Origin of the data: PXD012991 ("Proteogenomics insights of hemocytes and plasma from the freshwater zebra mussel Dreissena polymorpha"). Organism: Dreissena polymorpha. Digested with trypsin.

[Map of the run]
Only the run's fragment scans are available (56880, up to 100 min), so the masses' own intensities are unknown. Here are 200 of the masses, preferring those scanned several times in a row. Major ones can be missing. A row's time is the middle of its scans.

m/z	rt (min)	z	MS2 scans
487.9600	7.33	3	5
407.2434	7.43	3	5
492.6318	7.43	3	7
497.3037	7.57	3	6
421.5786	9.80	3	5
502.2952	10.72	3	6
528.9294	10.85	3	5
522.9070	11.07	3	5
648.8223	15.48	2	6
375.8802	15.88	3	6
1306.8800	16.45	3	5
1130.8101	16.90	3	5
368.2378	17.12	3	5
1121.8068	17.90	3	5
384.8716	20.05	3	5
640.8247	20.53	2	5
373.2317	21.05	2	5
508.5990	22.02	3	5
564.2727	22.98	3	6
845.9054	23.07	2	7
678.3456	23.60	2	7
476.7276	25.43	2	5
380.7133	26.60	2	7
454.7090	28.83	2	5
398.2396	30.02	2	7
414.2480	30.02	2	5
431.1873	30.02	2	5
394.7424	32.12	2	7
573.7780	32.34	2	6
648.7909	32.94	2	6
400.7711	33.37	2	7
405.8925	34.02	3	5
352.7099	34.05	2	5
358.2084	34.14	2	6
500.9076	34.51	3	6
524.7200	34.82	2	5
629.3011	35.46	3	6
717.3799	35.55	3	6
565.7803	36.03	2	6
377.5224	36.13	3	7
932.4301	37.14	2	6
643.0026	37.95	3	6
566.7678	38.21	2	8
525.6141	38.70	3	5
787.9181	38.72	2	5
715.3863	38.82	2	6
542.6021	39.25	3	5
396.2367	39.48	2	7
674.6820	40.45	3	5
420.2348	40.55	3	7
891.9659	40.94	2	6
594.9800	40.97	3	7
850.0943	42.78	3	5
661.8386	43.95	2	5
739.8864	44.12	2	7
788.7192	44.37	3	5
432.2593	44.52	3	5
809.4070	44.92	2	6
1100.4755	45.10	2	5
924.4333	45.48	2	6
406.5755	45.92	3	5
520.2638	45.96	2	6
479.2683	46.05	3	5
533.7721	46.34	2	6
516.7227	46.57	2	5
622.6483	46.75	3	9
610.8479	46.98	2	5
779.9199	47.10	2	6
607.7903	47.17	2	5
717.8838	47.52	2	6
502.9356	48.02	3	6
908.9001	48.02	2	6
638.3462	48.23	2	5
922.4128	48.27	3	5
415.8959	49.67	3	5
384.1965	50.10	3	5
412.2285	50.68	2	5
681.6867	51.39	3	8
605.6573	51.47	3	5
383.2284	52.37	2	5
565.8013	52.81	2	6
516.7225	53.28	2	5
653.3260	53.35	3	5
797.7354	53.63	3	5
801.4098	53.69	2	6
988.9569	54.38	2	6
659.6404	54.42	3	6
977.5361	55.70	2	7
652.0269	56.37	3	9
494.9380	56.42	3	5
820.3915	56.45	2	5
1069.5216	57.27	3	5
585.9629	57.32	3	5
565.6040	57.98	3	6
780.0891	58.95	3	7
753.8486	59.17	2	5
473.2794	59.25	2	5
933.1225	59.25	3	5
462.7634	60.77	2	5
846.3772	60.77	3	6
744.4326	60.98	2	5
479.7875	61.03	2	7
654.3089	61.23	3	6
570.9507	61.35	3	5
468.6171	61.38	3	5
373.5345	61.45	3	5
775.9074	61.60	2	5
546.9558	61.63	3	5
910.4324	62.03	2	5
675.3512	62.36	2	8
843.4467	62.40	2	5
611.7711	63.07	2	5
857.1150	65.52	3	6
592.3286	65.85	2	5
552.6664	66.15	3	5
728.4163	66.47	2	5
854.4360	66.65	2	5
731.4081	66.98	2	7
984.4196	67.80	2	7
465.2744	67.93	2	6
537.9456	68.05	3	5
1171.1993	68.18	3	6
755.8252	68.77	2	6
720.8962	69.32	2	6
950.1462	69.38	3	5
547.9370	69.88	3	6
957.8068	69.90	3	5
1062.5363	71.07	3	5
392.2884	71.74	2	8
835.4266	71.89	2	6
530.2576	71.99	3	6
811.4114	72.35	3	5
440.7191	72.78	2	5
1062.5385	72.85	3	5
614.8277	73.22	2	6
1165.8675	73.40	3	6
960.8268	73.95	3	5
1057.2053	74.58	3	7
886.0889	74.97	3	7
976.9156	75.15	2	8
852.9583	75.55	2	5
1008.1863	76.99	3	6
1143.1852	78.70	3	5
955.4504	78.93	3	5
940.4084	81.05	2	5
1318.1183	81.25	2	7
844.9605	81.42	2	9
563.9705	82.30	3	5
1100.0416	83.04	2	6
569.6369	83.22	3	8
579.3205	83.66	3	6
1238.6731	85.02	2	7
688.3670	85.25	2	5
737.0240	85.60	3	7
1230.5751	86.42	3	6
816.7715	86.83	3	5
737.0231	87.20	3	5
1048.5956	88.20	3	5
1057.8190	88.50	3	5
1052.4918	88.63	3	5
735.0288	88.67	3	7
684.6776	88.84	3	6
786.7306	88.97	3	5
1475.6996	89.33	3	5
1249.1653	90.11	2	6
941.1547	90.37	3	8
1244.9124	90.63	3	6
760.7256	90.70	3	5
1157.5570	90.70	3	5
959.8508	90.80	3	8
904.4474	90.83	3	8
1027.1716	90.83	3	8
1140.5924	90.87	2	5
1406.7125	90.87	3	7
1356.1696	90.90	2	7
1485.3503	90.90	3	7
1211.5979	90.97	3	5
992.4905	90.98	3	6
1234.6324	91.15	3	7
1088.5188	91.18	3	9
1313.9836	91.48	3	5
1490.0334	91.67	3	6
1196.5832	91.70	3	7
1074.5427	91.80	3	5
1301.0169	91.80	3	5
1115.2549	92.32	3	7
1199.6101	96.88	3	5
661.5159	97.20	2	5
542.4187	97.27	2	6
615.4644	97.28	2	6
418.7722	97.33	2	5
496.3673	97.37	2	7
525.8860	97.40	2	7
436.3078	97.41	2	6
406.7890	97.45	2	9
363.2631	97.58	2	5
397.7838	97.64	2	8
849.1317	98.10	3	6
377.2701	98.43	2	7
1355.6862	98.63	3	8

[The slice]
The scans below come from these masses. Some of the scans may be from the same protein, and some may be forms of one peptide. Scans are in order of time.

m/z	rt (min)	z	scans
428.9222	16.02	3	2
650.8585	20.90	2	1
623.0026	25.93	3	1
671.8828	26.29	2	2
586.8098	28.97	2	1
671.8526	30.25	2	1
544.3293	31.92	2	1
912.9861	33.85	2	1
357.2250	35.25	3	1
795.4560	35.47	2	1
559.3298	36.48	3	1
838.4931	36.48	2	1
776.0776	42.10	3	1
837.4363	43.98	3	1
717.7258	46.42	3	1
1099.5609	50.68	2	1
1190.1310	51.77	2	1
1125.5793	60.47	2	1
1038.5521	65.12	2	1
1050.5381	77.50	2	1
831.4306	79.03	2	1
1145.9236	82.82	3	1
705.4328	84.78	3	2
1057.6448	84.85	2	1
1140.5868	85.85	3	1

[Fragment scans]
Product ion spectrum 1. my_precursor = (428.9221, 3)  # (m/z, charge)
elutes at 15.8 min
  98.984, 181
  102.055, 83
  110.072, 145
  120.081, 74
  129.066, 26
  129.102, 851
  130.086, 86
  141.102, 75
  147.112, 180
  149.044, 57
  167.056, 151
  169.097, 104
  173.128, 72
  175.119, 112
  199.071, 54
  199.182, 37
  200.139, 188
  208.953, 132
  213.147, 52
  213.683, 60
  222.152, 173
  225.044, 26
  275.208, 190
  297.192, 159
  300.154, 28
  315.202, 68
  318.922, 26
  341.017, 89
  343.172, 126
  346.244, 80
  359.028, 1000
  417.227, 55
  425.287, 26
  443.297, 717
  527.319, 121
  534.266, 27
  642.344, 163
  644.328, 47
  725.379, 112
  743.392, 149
Potential peptides: {"KAEVVDTVPAKK": 0.99}
Peak annotations: 147.112 (y1), 275.208 (y2), 346.244 (y3), 443.297 (y4), 222.152 (y4++), 200.139 (b2), 527.319 (b5), 642.344 (b6), 743.392 (b7), 129.102 (y1-H2O), 130.086 (y1-NH3), 425.287 (y4-H2O), 725.379 (b7-H2O), 297.192 (internal PAK), 300.154 (internal AEV), 102.055 (imm. E)

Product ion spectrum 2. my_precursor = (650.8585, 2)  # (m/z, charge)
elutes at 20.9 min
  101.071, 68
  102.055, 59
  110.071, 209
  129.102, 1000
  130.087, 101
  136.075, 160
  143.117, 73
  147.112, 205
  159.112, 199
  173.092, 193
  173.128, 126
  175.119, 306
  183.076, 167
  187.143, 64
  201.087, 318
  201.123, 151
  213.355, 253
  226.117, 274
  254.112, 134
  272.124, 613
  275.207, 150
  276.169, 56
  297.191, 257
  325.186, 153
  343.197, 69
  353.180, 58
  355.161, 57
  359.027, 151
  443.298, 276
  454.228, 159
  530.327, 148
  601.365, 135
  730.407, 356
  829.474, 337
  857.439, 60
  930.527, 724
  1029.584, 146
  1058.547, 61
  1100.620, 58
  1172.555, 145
Potential peptides: {"EAAVTVEASPAKK": 0.99}
Peak annotations: 147.112 (y1), 275.207 (y2), 443.298 (y4), 530.327 (y5), 601.365 (y6), 730.407 (y7), 829.474 (y8), 930.527 (y9), 1029.584 (y10), 1100.620 (y11), 201.087 (b2), 272.124 (b3), 129.102 (y1-H2O), 130.087 (y1-NH3), 183.076 (b2-H2O), 254.112 (b3-H2O), 353.180 (b4-H2O), 454.228 (b5-H2O), 102.055 (a1), 173.092 (a2), 173.128 (internal VT-CO), 201.123 (internal VT), 297.191 (internal PAK), 343.197 (internal AAVT)

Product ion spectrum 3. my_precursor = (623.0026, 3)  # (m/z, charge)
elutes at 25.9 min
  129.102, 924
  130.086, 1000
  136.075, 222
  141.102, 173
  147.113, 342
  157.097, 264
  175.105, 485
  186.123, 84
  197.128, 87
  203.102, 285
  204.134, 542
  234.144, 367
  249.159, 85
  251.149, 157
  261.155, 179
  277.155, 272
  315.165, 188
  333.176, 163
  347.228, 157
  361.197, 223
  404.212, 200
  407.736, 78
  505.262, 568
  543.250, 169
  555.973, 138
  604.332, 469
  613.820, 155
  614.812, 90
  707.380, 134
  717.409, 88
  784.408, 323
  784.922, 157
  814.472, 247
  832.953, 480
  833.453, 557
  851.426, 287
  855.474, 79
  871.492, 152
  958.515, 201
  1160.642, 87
Potential peptides: {"TTPPKQQQSGPLVTAEGK": 0.99}
Peak annotations: 147.113 (y1), 204.134 (y2), 333.176 (y3), 404.212 (y4), 505.262 (y5), 604.332 (y6), 717.409 (y7), 814.472 (y8), 407.736 (y8++), 871.492 (y9), 958.515 (y10), 832.953 (y16++), 203.102 (b2), 129.102 (y1-H2O), 130.086 (y1-NH3), 186.123 (y2-H2O), 315.165 (y3-H2O), 175.105 (a2), 707.380 (internal PPKQQQ), 833.453 (y16++ isotope)

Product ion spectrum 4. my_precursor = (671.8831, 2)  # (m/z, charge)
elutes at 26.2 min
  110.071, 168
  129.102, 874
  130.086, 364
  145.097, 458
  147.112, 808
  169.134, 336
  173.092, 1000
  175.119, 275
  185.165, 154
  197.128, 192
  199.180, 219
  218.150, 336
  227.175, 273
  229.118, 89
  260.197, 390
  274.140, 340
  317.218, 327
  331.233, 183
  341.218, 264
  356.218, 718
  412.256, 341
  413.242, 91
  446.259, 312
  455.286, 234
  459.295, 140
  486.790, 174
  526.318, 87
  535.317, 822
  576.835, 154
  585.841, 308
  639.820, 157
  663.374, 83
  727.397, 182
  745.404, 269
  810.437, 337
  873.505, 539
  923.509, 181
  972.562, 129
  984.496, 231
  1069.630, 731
Potential peptides: {"TATPVKEQEVIK": 0.99}
Peak annotations: 147.112 (y1), 260.197 (y2), 745.404 (y6), 873.505 (y7), 972.562 (y8), 486.790 (y8++), 1069.630 (y9), 535.317 (y9++), 585.841 (y10++), 173.092 (b2), 274.140 (b3), 727.397 (b7), 984.496 (b9), 129.102 (y1-H2O), 130.086 (y1-NH3), 576.835 (y10-H2O++), 145.097 (a2), 663.374 (prec-NH3++), 169.134 (internal PV-CO), 197.128 (internal PV), 229.118 (internal EV)

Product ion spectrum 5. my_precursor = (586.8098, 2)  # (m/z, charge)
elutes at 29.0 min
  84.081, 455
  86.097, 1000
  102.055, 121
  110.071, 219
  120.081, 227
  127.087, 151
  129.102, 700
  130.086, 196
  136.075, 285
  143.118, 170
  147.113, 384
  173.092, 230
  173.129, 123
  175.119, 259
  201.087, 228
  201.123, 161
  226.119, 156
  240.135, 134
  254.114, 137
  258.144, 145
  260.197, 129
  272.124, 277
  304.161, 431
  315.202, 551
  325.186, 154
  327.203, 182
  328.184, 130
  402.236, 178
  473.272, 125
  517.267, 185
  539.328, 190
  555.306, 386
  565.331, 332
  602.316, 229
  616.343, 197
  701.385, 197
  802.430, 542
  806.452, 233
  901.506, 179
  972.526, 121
Against scan 2, the neutral mass is about 128.10 Da lighter. The peaks in common include scan 2's b2, b3 and y1. Shifted by that mass: that scan's y4 to 315.202 (y3 here), y5 to 402.236 (y4 here), y6 to 473.272 (y5 here), y7 to 602.316 (y6 here), y8 to 701.385 (y7 here).
Potential peptides: {"EAAVTVEASPAK": 0.99}
Peak annotations: 147.113 (y1), 315.202 (y3), 402.236 (y4), 473.272 (y5), 602.316 (y6), 701.385 (y7), 802.430 (y8), 901.506 (y9), 201.087 (b2), 272.124 (b3), 129.102 (y1-H2O), 130.086 (y1-NH3), 201.123 (y2-NH3), 254.114 (b3-H2O), 102.055 (a1), 173.092 (a2), 84.081 (imm. K-NH3)

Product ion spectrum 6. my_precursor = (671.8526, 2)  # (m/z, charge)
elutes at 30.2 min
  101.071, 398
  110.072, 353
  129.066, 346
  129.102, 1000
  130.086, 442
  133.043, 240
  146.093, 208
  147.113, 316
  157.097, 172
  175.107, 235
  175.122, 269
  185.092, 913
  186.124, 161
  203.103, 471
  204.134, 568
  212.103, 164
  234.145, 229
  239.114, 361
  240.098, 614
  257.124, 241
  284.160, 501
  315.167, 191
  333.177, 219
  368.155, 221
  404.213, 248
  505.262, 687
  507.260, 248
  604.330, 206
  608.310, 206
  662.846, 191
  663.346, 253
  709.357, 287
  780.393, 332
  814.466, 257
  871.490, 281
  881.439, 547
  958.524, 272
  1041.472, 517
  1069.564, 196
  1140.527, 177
Against scan 3, this peptide measures about 524.30 Da lighter. Recurring here: that scan's y2, y3, y4, y5, y6, y8, y9 and y10.
Potential peptides: {"QQQSGPLVTAEGK": 0.99}
Peak annotations: 147.113 (y1), 204.134 (y2), 333.177 (y3), 404.213 (y4), 505.262 (y5), 604.330 (y6), 814.466 (y8), 871.490 (y9), 958.524 (y10), 257.124 (b2), 129.102 (y1-H2O), 130.086 (y1-NH3), 186.124 (y2-H2O), 315.167 (y3-H2O), 239.114 (b2-H2O), 240.098 (b2-NH3), 368.155 (b3-NH3), 101.071 (a1), 662.846 (prec-H2O++), 663.346 (prec-H2O++ isotope)
Probable co-eluting peptide: TTVC[Carbamidomethyl]TATTC[Carbamidomethyl]ISK, charge 2, m/z 671.82; its peaks: 203.103 (b2), 234.145 (y2), 507.260 (y4), 608.310 (y5), 709.357 (y6), 780.393 (y7), 881.439 (y8), 1041.472 (y9)

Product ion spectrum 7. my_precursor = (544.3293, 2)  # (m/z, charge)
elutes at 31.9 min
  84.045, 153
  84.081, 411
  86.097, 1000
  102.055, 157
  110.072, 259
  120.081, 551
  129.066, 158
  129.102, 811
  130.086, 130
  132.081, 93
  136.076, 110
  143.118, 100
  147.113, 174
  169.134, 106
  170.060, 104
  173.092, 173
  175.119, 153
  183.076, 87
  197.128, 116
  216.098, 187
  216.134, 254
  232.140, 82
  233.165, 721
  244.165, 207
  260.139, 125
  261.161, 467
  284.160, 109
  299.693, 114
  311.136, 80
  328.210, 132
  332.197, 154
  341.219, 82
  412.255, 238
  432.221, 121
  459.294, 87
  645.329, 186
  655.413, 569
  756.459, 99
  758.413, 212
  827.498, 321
Potential peptides: {"LFATPVSKPK": 0.99}
Peak annotations: 147.113 (y1), 244.165 (y2), 459.294 (y4), 655.413 (y6), 328.210 (y6++), 756.459 (y7), 827.498 (y8), 261.161 (b2), 332.197 (b3), 129.102 (y1-H2O), 130.086 (y1-NH3), 233.165 (a2), 169.134 (internal PV-CO), 173.092 (internal AT), 197.128 (internal PV), 216.134 (internal SK), 284.160 (internal PVS), 412.255 (internal PVSK), 84.081 (imm. K-NH3), 86.097 (imm. L/I), 120.081 (imm. F)

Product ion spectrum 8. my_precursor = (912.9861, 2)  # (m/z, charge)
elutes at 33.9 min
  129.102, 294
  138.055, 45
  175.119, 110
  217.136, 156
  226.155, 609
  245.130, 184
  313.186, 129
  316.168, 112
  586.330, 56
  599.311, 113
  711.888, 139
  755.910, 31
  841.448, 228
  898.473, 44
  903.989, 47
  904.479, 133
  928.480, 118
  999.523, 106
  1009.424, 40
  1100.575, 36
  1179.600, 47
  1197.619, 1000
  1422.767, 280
Potential peptides: {"MLASPKPTASPASPSGVAR": 0.99}
Peak annotations: 175.119 (y1), 586.330 (y6), 841.448 (y9), 928.480 (y10), 999.523 (y11), 1100.575 (y12), 1197.619 (y13), 599.311 (y13++), 1422.767 (y15), 711.888 (y15++), 245.130 (b2), 316.168 (b3), 1179.600 (y13-H2O), 217.136 (a2), 903.989 (prec-H2O++), 904.479 (prec-NH3++), 226.155 (internal PK), 313.186 (internal SPK)

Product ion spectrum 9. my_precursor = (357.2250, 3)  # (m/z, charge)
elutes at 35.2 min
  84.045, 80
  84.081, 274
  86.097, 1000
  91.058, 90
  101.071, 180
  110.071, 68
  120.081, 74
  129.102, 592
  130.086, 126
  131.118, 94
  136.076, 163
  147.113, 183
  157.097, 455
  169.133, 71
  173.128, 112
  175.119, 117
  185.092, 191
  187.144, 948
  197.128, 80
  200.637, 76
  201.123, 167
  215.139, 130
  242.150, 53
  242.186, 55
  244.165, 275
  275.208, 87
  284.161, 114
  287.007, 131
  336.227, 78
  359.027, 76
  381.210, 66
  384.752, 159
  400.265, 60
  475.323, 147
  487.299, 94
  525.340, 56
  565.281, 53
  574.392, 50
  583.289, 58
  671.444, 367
Potential peptides: {"TLSPPVSLKK": 0.99}
Peak annotations: 147.113 (y1), 275.208 (y2), 475.323 (y4), 574.392 (y5), 671.444 (y6), 336.227 (y6++), 384.752 (y7++), 215.139 (b2), 129.102 (y1-H2O), 130.086 (y1-NH3), 197.128 (b2-H2O), 284.161 (b3-H2O), 381.210 (b4-H2O), 187.144 (a2), 157.097 (internal SP-CO), 173.128 (internal LS-CO), 185.092 (internal SP), 201.123 (internal LS), 242.186 (internal LK), 525.340 (internal PVSLK), 84.081 (imm. K-NH3), 86.097 (imm. L/I)

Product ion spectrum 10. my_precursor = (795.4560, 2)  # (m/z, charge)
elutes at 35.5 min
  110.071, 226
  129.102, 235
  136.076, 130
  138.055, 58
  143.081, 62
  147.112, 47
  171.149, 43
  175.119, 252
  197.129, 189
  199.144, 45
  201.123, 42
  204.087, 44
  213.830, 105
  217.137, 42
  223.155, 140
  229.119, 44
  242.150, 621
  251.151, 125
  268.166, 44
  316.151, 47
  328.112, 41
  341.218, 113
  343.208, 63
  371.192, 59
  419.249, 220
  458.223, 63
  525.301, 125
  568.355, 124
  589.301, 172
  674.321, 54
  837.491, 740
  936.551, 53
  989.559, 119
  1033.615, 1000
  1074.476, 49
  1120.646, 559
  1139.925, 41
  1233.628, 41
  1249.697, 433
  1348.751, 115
Potential peptides: {"AAVVESPVPATPKPAR": 0.99}
Peak annotations: 175.119 (y1), 343.208 (y3), 568.355 (y5), 837.491 (y8), 419.249 (y8++), 936.551 (y9), 1033.615 (y10), 1120.646 (y11), 1249.697 (y12), 1348.751 (y13), 143.081 (b2), 242.150 (b3), 341.218 (b4), 171.149 (internal VV-CO), 197.129 (internal PV), 199.144 (internal VV), 201.123 (internal VE-CO), 229.119 (internal VE), 268.166 (internal VPA), 316.151 (internal VES)

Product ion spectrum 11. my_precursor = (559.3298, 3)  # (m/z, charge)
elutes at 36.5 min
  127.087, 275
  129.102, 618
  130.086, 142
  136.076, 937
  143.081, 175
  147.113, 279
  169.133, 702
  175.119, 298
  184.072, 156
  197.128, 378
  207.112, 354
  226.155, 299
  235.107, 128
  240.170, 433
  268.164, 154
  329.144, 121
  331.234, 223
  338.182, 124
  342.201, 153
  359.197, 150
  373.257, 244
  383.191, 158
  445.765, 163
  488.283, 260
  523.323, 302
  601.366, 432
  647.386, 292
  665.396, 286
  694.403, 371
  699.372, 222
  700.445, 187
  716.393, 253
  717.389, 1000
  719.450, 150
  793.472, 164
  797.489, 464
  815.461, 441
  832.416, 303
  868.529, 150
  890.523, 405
Potential peptides: {"AAPKPVTPVVQQEAIK": 0.90}
Peak annotations: 147.113 (y1), 331.234 (y3), 716.393 (y6), 815.461 (y7), 143.081 (b2), 665.396 (b7), 129.102 (y1-H2O), 130.086 (y1-NH3), 699.372 (y6-NH3), 647.386 (b7-H2O)
Probable co-eluting peptide: YADSKDKAPVIDVVR, charge 3, m/z 559.31; its peaks: 175.119 (y1), 235.107 (b2), 373.257 (y3), 488.283 (y4), 601.366 (y5), 797.489 (y7), 868.529 (y8)

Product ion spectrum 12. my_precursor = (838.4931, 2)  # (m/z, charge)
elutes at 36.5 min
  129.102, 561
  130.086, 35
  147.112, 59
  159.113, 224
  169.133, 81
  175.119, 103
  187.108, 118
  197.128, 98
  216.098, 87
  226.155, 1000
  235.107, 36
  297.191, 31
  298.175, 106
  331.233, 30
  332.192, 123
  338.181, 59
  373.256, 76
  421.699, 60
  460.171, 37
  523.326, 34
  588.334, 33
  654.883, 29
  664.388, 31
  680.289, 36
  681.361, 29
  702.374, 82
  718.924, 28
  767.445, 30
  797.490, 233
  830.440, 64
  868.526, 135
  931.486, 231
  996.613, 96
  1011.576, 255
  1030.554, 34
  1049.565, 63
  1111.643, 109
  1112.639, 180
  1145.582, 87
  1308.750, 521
Potential peptides: {"AAPKPVTPVVQQEAIK": 0.99}
Peak annotations: 147.112 (y1), 331.233 (y3), 588.334 (y5), 1011.576 (y9), 1112.639 (y10), 1308.750 (y12), 654.883 (y12++), 718.924 (y13++), 767.445 (y14++), 129.102 (y1-H2O), 130.086 (y1-NH3), 297.191 (internal APK), 298.175 (internal PVT), 523.326 (internal PKPVT)
Probable co-eluting peptide: YADSKDKAPVIDVVR, charge 2, m/z 838.45; its peaks: 175.119 (y1), 235.107 (b2), 373.256 (y3), 680.289 (b6), 797.490 (y7), 868.526 (y8), 996.613 (y9), 1111.643 (y10)

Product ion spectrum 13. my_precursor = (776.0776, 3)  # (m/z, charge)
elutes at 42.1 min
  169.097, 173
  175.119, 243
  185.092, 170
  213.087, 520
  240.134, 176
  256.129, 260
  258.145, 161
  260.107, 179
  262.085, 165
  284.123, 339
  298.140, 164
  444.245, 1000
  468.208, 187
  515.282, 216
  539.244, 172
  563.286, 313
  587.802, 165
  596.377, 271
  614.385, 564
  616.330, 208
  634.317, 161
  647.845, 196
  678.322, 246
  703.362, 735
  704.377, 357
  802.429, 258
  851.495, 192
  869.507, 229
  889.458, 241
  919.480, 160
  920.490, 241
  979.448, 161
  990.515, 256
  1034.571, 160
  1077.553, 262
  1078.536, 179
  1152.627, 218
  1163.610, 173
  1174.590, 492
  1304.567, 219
Potential peptides: {"KTLATVPGTPDAPSTSVSTAPAEK": 0.90}
Peak annotations: 444.245 (y4), 515.282 (y5), 258.145 (y5++), 616.330 (y6), 703.362 (y7), 802.429 (y8), 889.458 (y9), 990.515 (y10), 1174.590 (y12), 587.802 (y12++), 614.385 (b6), 869.507 (b9), 1152.627 (b12), 596.377 (b6-H2O), 851.495 (b9-H2O), 1163.610 (prec++), 169.097 (internal AP), 185.092 (internal PS), 213.087 (internal PD), 240.134 (internal APA), 256.129 (internal PGT), 284.123 (internal PDA), 298.140 (internal PAE), 468.208 (internal PGTPD), 539.244 (internal PGTPDA)

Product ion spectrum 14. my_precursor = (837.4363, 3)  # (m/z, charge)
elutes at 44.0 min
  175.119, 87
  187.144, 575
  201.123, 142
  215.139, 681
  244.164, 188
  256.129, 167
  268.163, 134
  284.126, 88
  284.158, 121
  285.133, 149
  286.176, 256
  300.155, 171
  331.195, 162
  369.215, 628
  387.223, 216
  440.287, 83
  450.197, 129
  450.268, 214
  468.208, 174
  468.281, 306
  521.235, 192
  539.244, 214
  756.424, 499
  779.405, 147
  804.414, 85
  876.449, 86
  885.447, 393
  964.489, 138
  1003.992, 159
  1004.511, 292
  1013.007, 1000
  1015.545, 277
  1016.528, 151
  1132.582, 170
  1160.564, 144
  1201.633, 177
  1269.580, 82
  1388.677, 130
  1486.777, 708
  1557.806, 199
Potential peptides: {"TLATVPGTPDAPSTSVSTAPAEKSPK": 0.99}
Peak annotations: 244.164 (y2), 331.195 (y3), 756.424 (y7), 1015.545 (y10), 1201.633 (y12), 1486.777 (y15), 1557.806 (y16), 779.405 (y16++), 885.447 (y18++), 964.489 (y20++), 1013.007 (y21++), 215.139 (b2), 286.176 (b3), 387.223 (b4), 876.449 (y18-H2O++), 1003.992 (y21-H2O++), 1004.511 (y21-NH3++), 268.163 (b3-H2O), 369.215 (b4-H2O), 468.281 (b5-H2O), 187.144 (a2), 201.123 (internal TV), 256.129 (internal PGT), 468.208 (internal PGTPD), 539.244 (internal PGTPDA)

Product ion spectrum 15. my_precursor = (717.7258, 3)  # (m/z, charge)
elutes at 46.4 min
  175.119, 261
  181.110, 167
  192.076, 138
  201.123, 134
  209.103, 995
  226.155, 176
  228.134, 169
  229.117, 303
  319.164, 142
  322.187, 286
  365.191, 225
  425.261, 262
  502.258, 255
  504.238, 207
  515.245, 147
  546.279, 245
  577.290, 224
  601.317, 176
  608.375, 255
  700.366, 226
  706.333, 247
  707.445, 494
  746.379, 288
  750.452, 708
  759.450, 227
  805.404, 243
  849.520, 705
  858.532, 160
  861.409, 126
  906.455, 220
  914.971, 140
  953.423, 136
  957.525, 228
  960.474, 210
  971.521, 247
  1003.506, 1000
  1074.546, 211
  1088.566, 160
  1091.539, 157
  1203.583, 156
Potential peptides: {"AAPKPATLVVEAPTVENTSQK": 0.90}
Peak annotations: 577.290 (y5), 706.333 (y6), 805.404 (y7), 906.455 (y8), 1003.506 (y9), 502.258 (y9++), 1074.546 (y10), 1203.583 (y11), 750.452 (b8), 849.520 (b9), 425.261 (b9++), 608.375 (internal PKPATL)

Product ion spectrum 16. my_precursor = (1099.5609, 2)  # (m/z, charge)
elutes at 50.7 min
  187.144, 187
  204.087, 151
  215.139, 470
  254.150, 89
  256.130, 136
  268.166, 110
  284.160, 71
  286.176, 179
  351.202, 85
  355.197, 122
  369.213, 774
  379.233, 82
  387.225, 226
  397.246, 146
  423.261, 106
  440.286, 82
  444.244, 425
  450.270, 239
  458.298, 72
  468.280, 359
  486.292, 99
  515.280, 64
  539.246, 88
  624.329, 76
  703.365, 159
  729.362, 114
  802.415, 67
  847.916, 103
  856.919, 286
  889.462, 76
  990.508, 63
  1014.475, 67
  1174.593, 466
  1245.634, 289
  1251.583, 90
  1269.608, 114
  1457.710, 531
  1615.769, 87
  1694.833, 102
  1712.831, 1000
Compared with scan 13, this peptide measures about 128.10 Da lighter. The peaks in common include that scan's y4, y5, y7, y9, y10 and y12. Shifted by that mass: scan 13's b6 to 486.292 (b5 here).
Potential peptides: {"TLATVPGTPDAPSTSVSTAPAEK": 0.99}
Peak annotations: 444.244 (y4), 515.280 (y5), 703.365 (y7), 889.462 (y9), 990.508 (y10), 1174.593 (y12), 1245.634 (y13), 1457.710 (y15), 729.362 (y15++), 1615.769 (y17), 1712.831 (y18), 856.919 (y18++), 215.139 (b2), 286.176 (b3), 387.225 (b4), 486.292 (b5), 1694.833 (y18-H2O), 847.916 (y18-H2O++), 268.166 (b3-H2O), 369.213 (b4-H2O), 468.280 (b5-H2O), 187.144 (a2), 458.298 (a5), 254.150 (internal VPG), 256.130 (internal PGT), 355.197 (internal TVPG), 539.246 (internal PGTPDA)

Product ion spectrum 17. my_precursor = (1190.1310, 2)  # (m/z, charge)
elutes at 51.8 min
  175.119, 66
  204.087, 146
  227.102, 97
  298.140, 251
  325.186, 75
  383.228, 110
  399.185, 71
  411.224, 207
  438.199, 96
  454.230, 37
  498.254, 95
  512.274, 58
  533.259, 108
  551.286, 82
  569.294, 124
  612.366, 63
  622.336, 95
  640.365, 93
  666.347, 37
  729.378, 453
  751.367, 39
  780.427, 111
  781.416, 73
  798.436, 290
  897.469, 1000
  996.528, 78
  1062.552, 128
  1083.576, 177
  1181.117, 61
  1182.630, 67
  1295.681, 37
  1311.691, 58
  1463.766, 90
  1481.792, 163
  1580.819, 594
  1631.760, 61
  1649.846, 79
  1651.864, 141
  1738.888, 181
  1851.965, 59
Potential peptides: {"KTPEAISAPATEVSVPAPVQEEK as its M+1 isotope": 0.99}
Peak annotations: 533.259 (y4), 729.378 (y6), 897.469 (y8), 996.528 (y9), 1083.576 (y10), 1182.630 (y11), 1311.691 (y12), 1580.819 (y15), 1651.864 (y16), 1738.888 (y17), 1851.965 (y18), 640.365 (b6), 798.436 (b8), 1295.681 (b13), 1481.792 (b15), 1649.846 (b17), 780.427 (b8-H2O), 781.416 (b8-NH3), 1463.766 (b15-H2O), 1181.117 (prec-NH3++), 227.102 (internal PE), 298.140 (internal PEA), 325.186 (internal PVQ), 383.228 (internal VSVP), 411.224 (internal PEAI), 454.230 (internal PVQE), 498.254 (internal PEAIS), 569.294 (internal PEAISA)

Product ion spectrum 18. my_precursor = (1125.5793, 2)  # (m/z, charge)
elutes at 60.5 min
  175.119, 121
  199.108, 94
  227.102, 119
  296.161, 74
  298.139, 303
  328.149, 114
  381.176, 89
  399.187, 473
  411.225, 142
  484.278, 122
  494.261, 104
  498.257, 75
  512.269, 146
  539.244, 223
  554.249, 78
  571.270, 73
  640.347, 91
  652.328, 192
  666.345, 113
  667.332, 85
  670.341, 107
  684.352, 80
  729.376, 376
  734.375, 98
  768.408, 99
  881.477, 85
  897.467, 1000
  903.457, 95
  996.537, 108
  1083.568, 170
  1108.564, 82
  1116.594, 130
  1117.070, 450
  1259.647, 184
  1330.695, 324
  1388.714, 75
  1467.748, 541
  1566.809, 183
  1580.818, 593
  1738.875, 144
Potential peptides: {"TPEAISAPATEVSVPAPVQEEK": 0.90}
Peak annotations: 729.376 (y6), 897.467 (y8), 996.537 (y9), 1083.568 (y10), 1580.818 (y15), 1738.875 (y17), 199.108 (b2), 328.149 (b3), 399.187 (b4), 512.269 (b5), 670.341 (b7), 381.176 (b4-H2O), 494.261 (b5-H2O), 652.328 (b7-H2O), 484.278 (a5), 1117.070 (prec-NH3++), 227.102 (internal PE), 298.139 (internal PEA), 411.225 (internal PEAI), 498.257 (internal PEAIS)

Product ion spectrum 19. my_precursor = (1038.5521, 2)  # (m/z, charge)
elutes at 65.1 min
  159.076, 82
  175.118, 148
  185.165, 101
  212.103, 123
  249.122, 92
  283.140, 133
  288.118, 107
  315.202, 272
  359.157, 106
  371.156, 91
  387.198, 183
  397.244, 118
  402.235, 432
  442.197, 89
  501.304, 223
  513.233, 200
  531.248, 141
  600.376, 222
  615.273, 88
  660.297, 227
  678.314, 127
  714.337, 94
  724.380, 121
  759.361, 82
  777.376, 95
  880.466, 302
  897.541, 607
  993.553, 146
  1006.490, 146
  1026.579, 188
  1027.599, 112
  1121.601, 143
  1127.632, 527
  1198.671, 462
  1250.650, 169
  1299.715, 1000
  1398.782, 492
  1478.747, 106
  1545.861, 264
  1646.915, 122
Potential peptides: {"AASAETFVTATEPTVVVSPAK": 0.99}
Peak annotations: 315.202 (y3), 402.235 (y4), 501.304 (y5), 600.376 (y6), 897.541 (y9), 1026.579 (y10), 1127.632 (y11), 1198.671 (y12), 1299.715 (y13), 1398.782 (y14), 1545.861 (y15), 1646.915 (y16), 531.248 (b6), 678.314 (b7), 777.376 (b8), 212.103 (b3-H2O), 283.140 (b4-H2O), 513.233 (b6-H2O), 660.297 (b7-H2O), 759.361 (b8-H2O), 159.076 (internal AS), 249.122 (internal TF), 288.118 (internal SAE), 359.157 (internal ASAE), 397.244 (internal PTVV)

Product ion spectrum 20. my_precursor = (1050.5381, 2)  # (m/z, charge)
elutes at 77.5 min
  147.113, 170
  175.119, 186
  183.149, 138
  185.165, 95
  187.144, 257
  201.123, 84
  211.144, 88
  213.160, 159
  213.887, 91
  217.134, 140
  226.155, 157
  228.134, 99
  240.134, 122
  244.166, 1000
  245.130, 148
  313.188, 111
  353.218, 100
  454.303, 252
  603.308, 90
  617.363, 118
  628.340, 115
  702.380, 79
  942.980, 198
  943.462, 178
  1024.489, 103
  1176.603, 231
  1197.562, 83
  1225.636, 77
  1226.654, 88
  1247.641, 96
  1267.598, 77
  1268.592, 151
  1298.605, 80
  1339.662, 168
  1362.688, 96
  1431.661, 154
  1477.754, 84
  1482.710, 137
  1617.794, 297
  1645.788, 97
Potential peptides: unassigned
A peptide near this m/z would explain some peaks: VIISAPSADAPMFVVGVNEGK, charge 2, m/z 1051.05; its peaks: 147.113 (y1), 213.160 (b2), 603.308 (y6), 702.380 (y7), 1176.603 (y11), 1247.641 (y12), 1617.794 (y16)

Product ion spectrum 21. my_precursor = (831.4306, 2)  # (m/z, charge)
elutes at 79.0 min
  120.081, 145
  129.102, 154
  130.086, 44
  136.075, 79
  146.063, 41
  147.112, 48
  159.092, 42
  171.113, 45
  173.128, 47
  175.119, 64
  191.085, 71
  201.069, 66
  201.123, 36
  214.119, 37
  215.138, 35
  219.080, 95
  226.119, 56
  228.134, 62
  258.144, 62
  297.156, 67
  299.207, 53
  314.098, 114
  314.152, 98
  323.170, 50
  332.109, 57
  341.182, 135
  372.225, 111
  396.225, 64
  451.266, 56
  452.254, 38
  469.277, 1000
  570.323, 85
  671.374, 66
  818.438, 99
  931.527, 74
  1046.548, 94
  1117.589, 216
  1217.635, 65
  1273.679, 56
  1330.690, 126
Potential peptides: {"MSLGGVADLFTTPPQK": 0.99}
Peak annotations: 147.112 (y1), 372.225 (y3), 469.277 (y4), 570.323 (y5), 671.374 (y6), 818.438 (y7), 931.527 (y8), 1046.548 (y9), 1117.589 (y10), 1273.679 (y12), 1330.690 (y13), 219.080 (b2), 129.102 (y1-H2O), 130.086 (y1-NH3), 258.144 (y2-NH3), 451.266 (y4-H2O), 452.254 (y4-NH3), 201.069 (b2-H2O), 314.152 (b3-H2O), 191.085 (a2), 171.113 (internal LG), 173.128 (internal SL-CO), 201.123 (internal SL), 214.119 (internal GGV), 226.119 (internal PQ), 228.134 (internal LGG), 323.170 (internal PPQ), 120.081 (imm. F)

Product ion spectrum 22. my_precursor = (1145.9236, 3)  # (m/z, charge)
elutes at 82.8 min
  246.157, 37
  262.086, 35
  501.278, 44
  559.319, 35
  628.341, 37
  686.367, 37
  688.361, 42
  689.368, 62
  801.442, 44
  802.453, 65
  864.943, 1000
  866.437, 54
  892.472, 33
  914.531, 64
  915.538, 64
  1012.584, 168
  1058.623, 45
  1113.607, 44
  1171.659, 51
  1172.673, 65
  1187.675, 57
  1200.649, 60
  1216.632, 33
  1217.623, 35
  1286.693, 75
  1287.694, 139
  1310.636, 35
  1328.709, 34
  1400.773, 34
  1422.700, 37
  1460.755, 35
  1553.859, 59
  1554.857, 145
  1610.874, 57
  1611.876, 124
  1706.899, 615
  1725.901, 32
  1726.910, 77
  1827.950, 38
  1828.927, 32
Potential peptides: {"NKTNNNINESFTGLADM[Oxidation]LLQSTPIISTPASAR as its M+1 isotope": 0.70}
Peak annotations: 246.157 (y2), 501.278 (y5), 689.368 (y7), 802.453 (y8), 915.538 (y9), 1012.584 (y10), 1113.607 (y11), 1200.649 (y12), 1328.709 (y13), 1554.857 (y15)

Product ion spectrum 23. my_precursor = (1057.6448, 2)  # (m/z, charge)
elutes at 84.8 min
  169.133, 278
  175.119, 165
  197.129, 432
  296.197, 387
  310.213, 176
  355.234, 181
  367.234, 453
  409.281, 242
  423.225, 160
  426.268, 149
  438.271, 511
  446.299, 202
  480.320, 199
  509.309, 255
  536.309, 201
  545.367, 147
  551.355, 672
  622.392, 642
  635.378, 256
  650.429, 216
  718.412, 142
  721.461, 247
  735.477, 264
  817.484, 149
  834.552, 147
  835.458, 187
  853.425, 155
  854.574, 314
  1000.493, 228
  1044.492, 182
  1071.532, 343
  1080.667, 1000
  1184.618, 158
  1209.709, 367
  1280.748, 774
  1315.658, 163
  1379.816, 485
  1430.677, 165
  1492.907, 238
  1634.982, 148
Potential peptides: {"IAPVVAALVAEPEPVIVTVVK": 0.99}
Peak annotations: 446.299 (y4), 545.367 (y5), 854.574 (y8), 1080.667 (y10), 1209.709 (y11), 1280.748 (y12), 1379.816 (y13), 1492.907 (y14), 1634.982 (y16), 480.320 (b5), 551.355 (b6), 622.392 (b7), 735.477 (b8), 834.552 (b9), 169.133 (internal PV-CO), 197.129 (internal PV), 296.197 (internal PVV), 310.213 (internal PVI), 355.234 (internal VAAL), 367.234 (internal APVV), 409.281 (internal PVIV), 423.225 (internal PEPV), 438.271 (internal PVVAA), 536.309 (internal PEPVI), 635.378 (internal PEPVIV)

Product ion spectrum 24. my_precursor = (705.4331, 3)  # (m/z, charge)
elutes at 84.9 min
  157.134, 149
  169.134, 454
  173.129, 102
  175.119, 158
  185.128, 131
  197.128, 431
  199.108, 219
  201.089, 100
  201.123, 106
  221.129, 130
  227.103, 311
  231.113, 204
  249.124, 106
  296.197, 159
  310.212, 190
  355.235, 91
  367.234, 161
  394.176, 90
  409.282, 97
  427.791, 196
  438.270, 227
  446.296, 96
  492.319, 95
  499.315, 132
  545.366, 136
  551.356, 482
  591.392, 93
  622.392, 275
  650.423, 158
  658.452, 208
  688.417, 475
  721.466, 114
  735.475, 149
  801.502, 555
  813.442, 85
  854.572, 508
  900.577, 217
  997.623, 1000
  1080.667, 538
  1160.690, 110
Same neutral mass as scan 23, in a different charge state and at about the same time. Recurring here: scan 23's b6, b7, b8, y4, y5, y8 and y10.
Potential peptides: {"IAPVVAALVAEPEPVIVTVVK": 0.99}
Peak annotations: 173.129 (y3++), 446.296 (y4), 545.366 (y5), 658.452 (y6), 854.572 (y8), 427.791 (y8++), 1080.667 (y10), 185.128 (b2), 551.356 (b6), 622.392 (b7), 735.475 (b8), 157.134 (a2), 296.197 (internal PVV), 310.212 (internal PVI), 355.235 (internal VAAL), 367.234 (internal APVV), 409.282 (internal PVIV), 438.270 (internal PVVAA)

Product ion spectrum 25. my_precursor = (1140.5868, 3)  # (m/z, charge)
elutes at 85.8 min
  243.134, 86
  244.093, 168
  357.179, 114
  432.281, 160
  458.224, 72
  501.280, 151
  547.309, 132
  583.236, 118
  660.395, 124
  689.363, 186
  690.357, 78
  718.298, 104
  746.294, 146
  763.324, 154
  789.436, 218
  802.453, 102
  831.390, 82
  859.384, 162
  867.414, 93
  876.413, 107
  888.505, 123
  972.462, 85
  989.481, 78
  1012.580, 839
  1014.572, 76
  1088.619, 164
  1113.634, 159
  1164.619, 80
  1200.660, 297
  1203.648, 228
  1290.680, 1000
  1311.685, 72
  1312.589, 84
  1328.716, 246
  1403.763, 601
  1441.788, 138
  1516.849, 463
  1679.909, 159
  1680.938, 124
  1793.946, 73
Potential peptides: {"NKTNNNINESFTGLADMLLQSTPIISTPASAR as its M+1 isotope": 0.90}
Peak annotations: 501.280 (y5), 689.363 (y7), 802.453 (y8), 1012.580 (y10), 1113.634 (y11), 1200.660 (y12), 1328.716 (y13), 1441.788 (y14), 867.414 (b16++), 989.481 (b18++), 1311.685 (y13-NH3), 357.179 (internal INE)

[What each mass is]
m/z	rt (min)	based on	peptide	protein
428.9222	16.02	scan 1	KAEVVDTVPAKK	FHA domain-containing protein (A0A9D3YWY0)
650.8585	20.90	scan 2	EAAVTVEASPAKK	FHA domain-containing protein (A0A9D3YWY0)
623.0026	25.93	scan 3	TTPPKQQQSGPLVTAEGK	FHA domain-containing protein (A0A9D3YWY0)
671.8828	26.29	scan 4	TATPVKEQEVIK	FHA domain-containing protein (A0A9D3YWY0)
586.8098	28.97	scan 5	EAAVTVEASPAK	FHA domain-containing protein (A0A9D3YWY0)
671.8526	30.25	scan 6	QQQSGPLVTAEGK	FHA domain-containing protein (A0A9D3YWY0)
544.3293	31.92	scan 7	LFATPVSKPK	FHA domain-containing protein (A0A9D3YWY0)
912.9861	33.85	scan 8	MLASPKPTASPASPSGVAR	FHA domain-containing protein (A0A9D3YWY0)
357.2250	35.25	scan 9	TLSPPVSLKK	FHA domain-containing protein (A0A9D3YWY0)
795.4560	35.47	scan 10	AAVVESPVPATPKPAR	FHA domain-containing protein (A0A9D3YWY0)
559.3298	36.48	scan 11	AAPKPVTPVVQQEAIK	FHA domain-containing protein (A0A9D3YWY0)
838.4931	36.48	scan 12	AAPKPVTPVVQQEAIK	FHA domain-containing protein (A0A9D3YWY0)
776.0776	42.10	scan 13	KTLATVPGTPDAPSTSVSTAPAEK	FHA domain-containing protein (A0A9D3YWY0)
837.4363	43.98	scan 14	TLATVPGTPDAPSTSVSTAPAEKSPK	FHA domain-containing protein (A0A9D3YWY0)
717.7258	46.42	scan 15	AAPKPATLVVEAPTVENTSQK	FHA domain-containing protein (A0A9D3YWY0)
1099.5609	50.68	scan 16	TLATVPGTPDAPSTSVSTAPAEK	FHA domain-containing protein (A0A9D3YWY0)
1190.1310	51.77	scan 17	KTPEAISAPATEVSVPAPVQEEK as its M+1 isotope	FHA domain-containing protein (A0A9D3YWY0)
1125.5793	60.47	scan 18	TPEAISAPATEVSVPAPVQEEK	FHA domain-containing protein (A0A9D3YWY0)
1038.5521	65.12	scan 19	AASAETFVTATEPTVVVSPAK	FHA domain-containing protein (A0A9D3YWY0)
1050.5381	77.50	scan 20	unassigned	-
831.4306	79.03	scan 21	MSLGGVADLFTTPPQK	FHA domain-containing protein (A0A9D3YWY0)
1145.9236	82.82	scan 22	NKTNNNINESFTGLADM[Oxidation]LLQSTPIISTPASAR as its M+1 isotope (uncertain)	FHA domain-containing protein (A0A9D3YWY0), if the peptide is right
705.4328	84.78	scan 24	IAPVVAALVAEPEPVIVTVVK	FHA domain-containing protein (A0A9D3YWY0)
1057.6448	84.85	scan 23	IAPVVAALVAEPEPVIVTVVK	FHA domain-containing protein (A0A9D3YWY0)
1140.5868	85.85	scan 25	NKTNNNINESFTGLADMLLQSTPIISTPASAR as its M+1 isotope	FHA domain-containing protein (A0A9D3YWY0)

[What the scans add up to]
- Scans 1, 2, 3, 4, 5, 6, 7, 8, 9, 10, 11, 12, 13, 14, 15, 16, 17, 18, 19, 21, 23, 24 and 25: 21 peptides of FHA domain-containing protein (DPMN_065973, A0A9D3YWY0). These scans cover residues 576-602, 822-853, 940-949, 982-999, 1071-1086, 1163-1191, 1245-1260, 1320-1332, 1414-1436, 1613-1628, 1670-1681, 1699-1719, 1721-1732, 1735-1755 and 1778-1798 of its 1868 residues. Scan 22 may belong here too.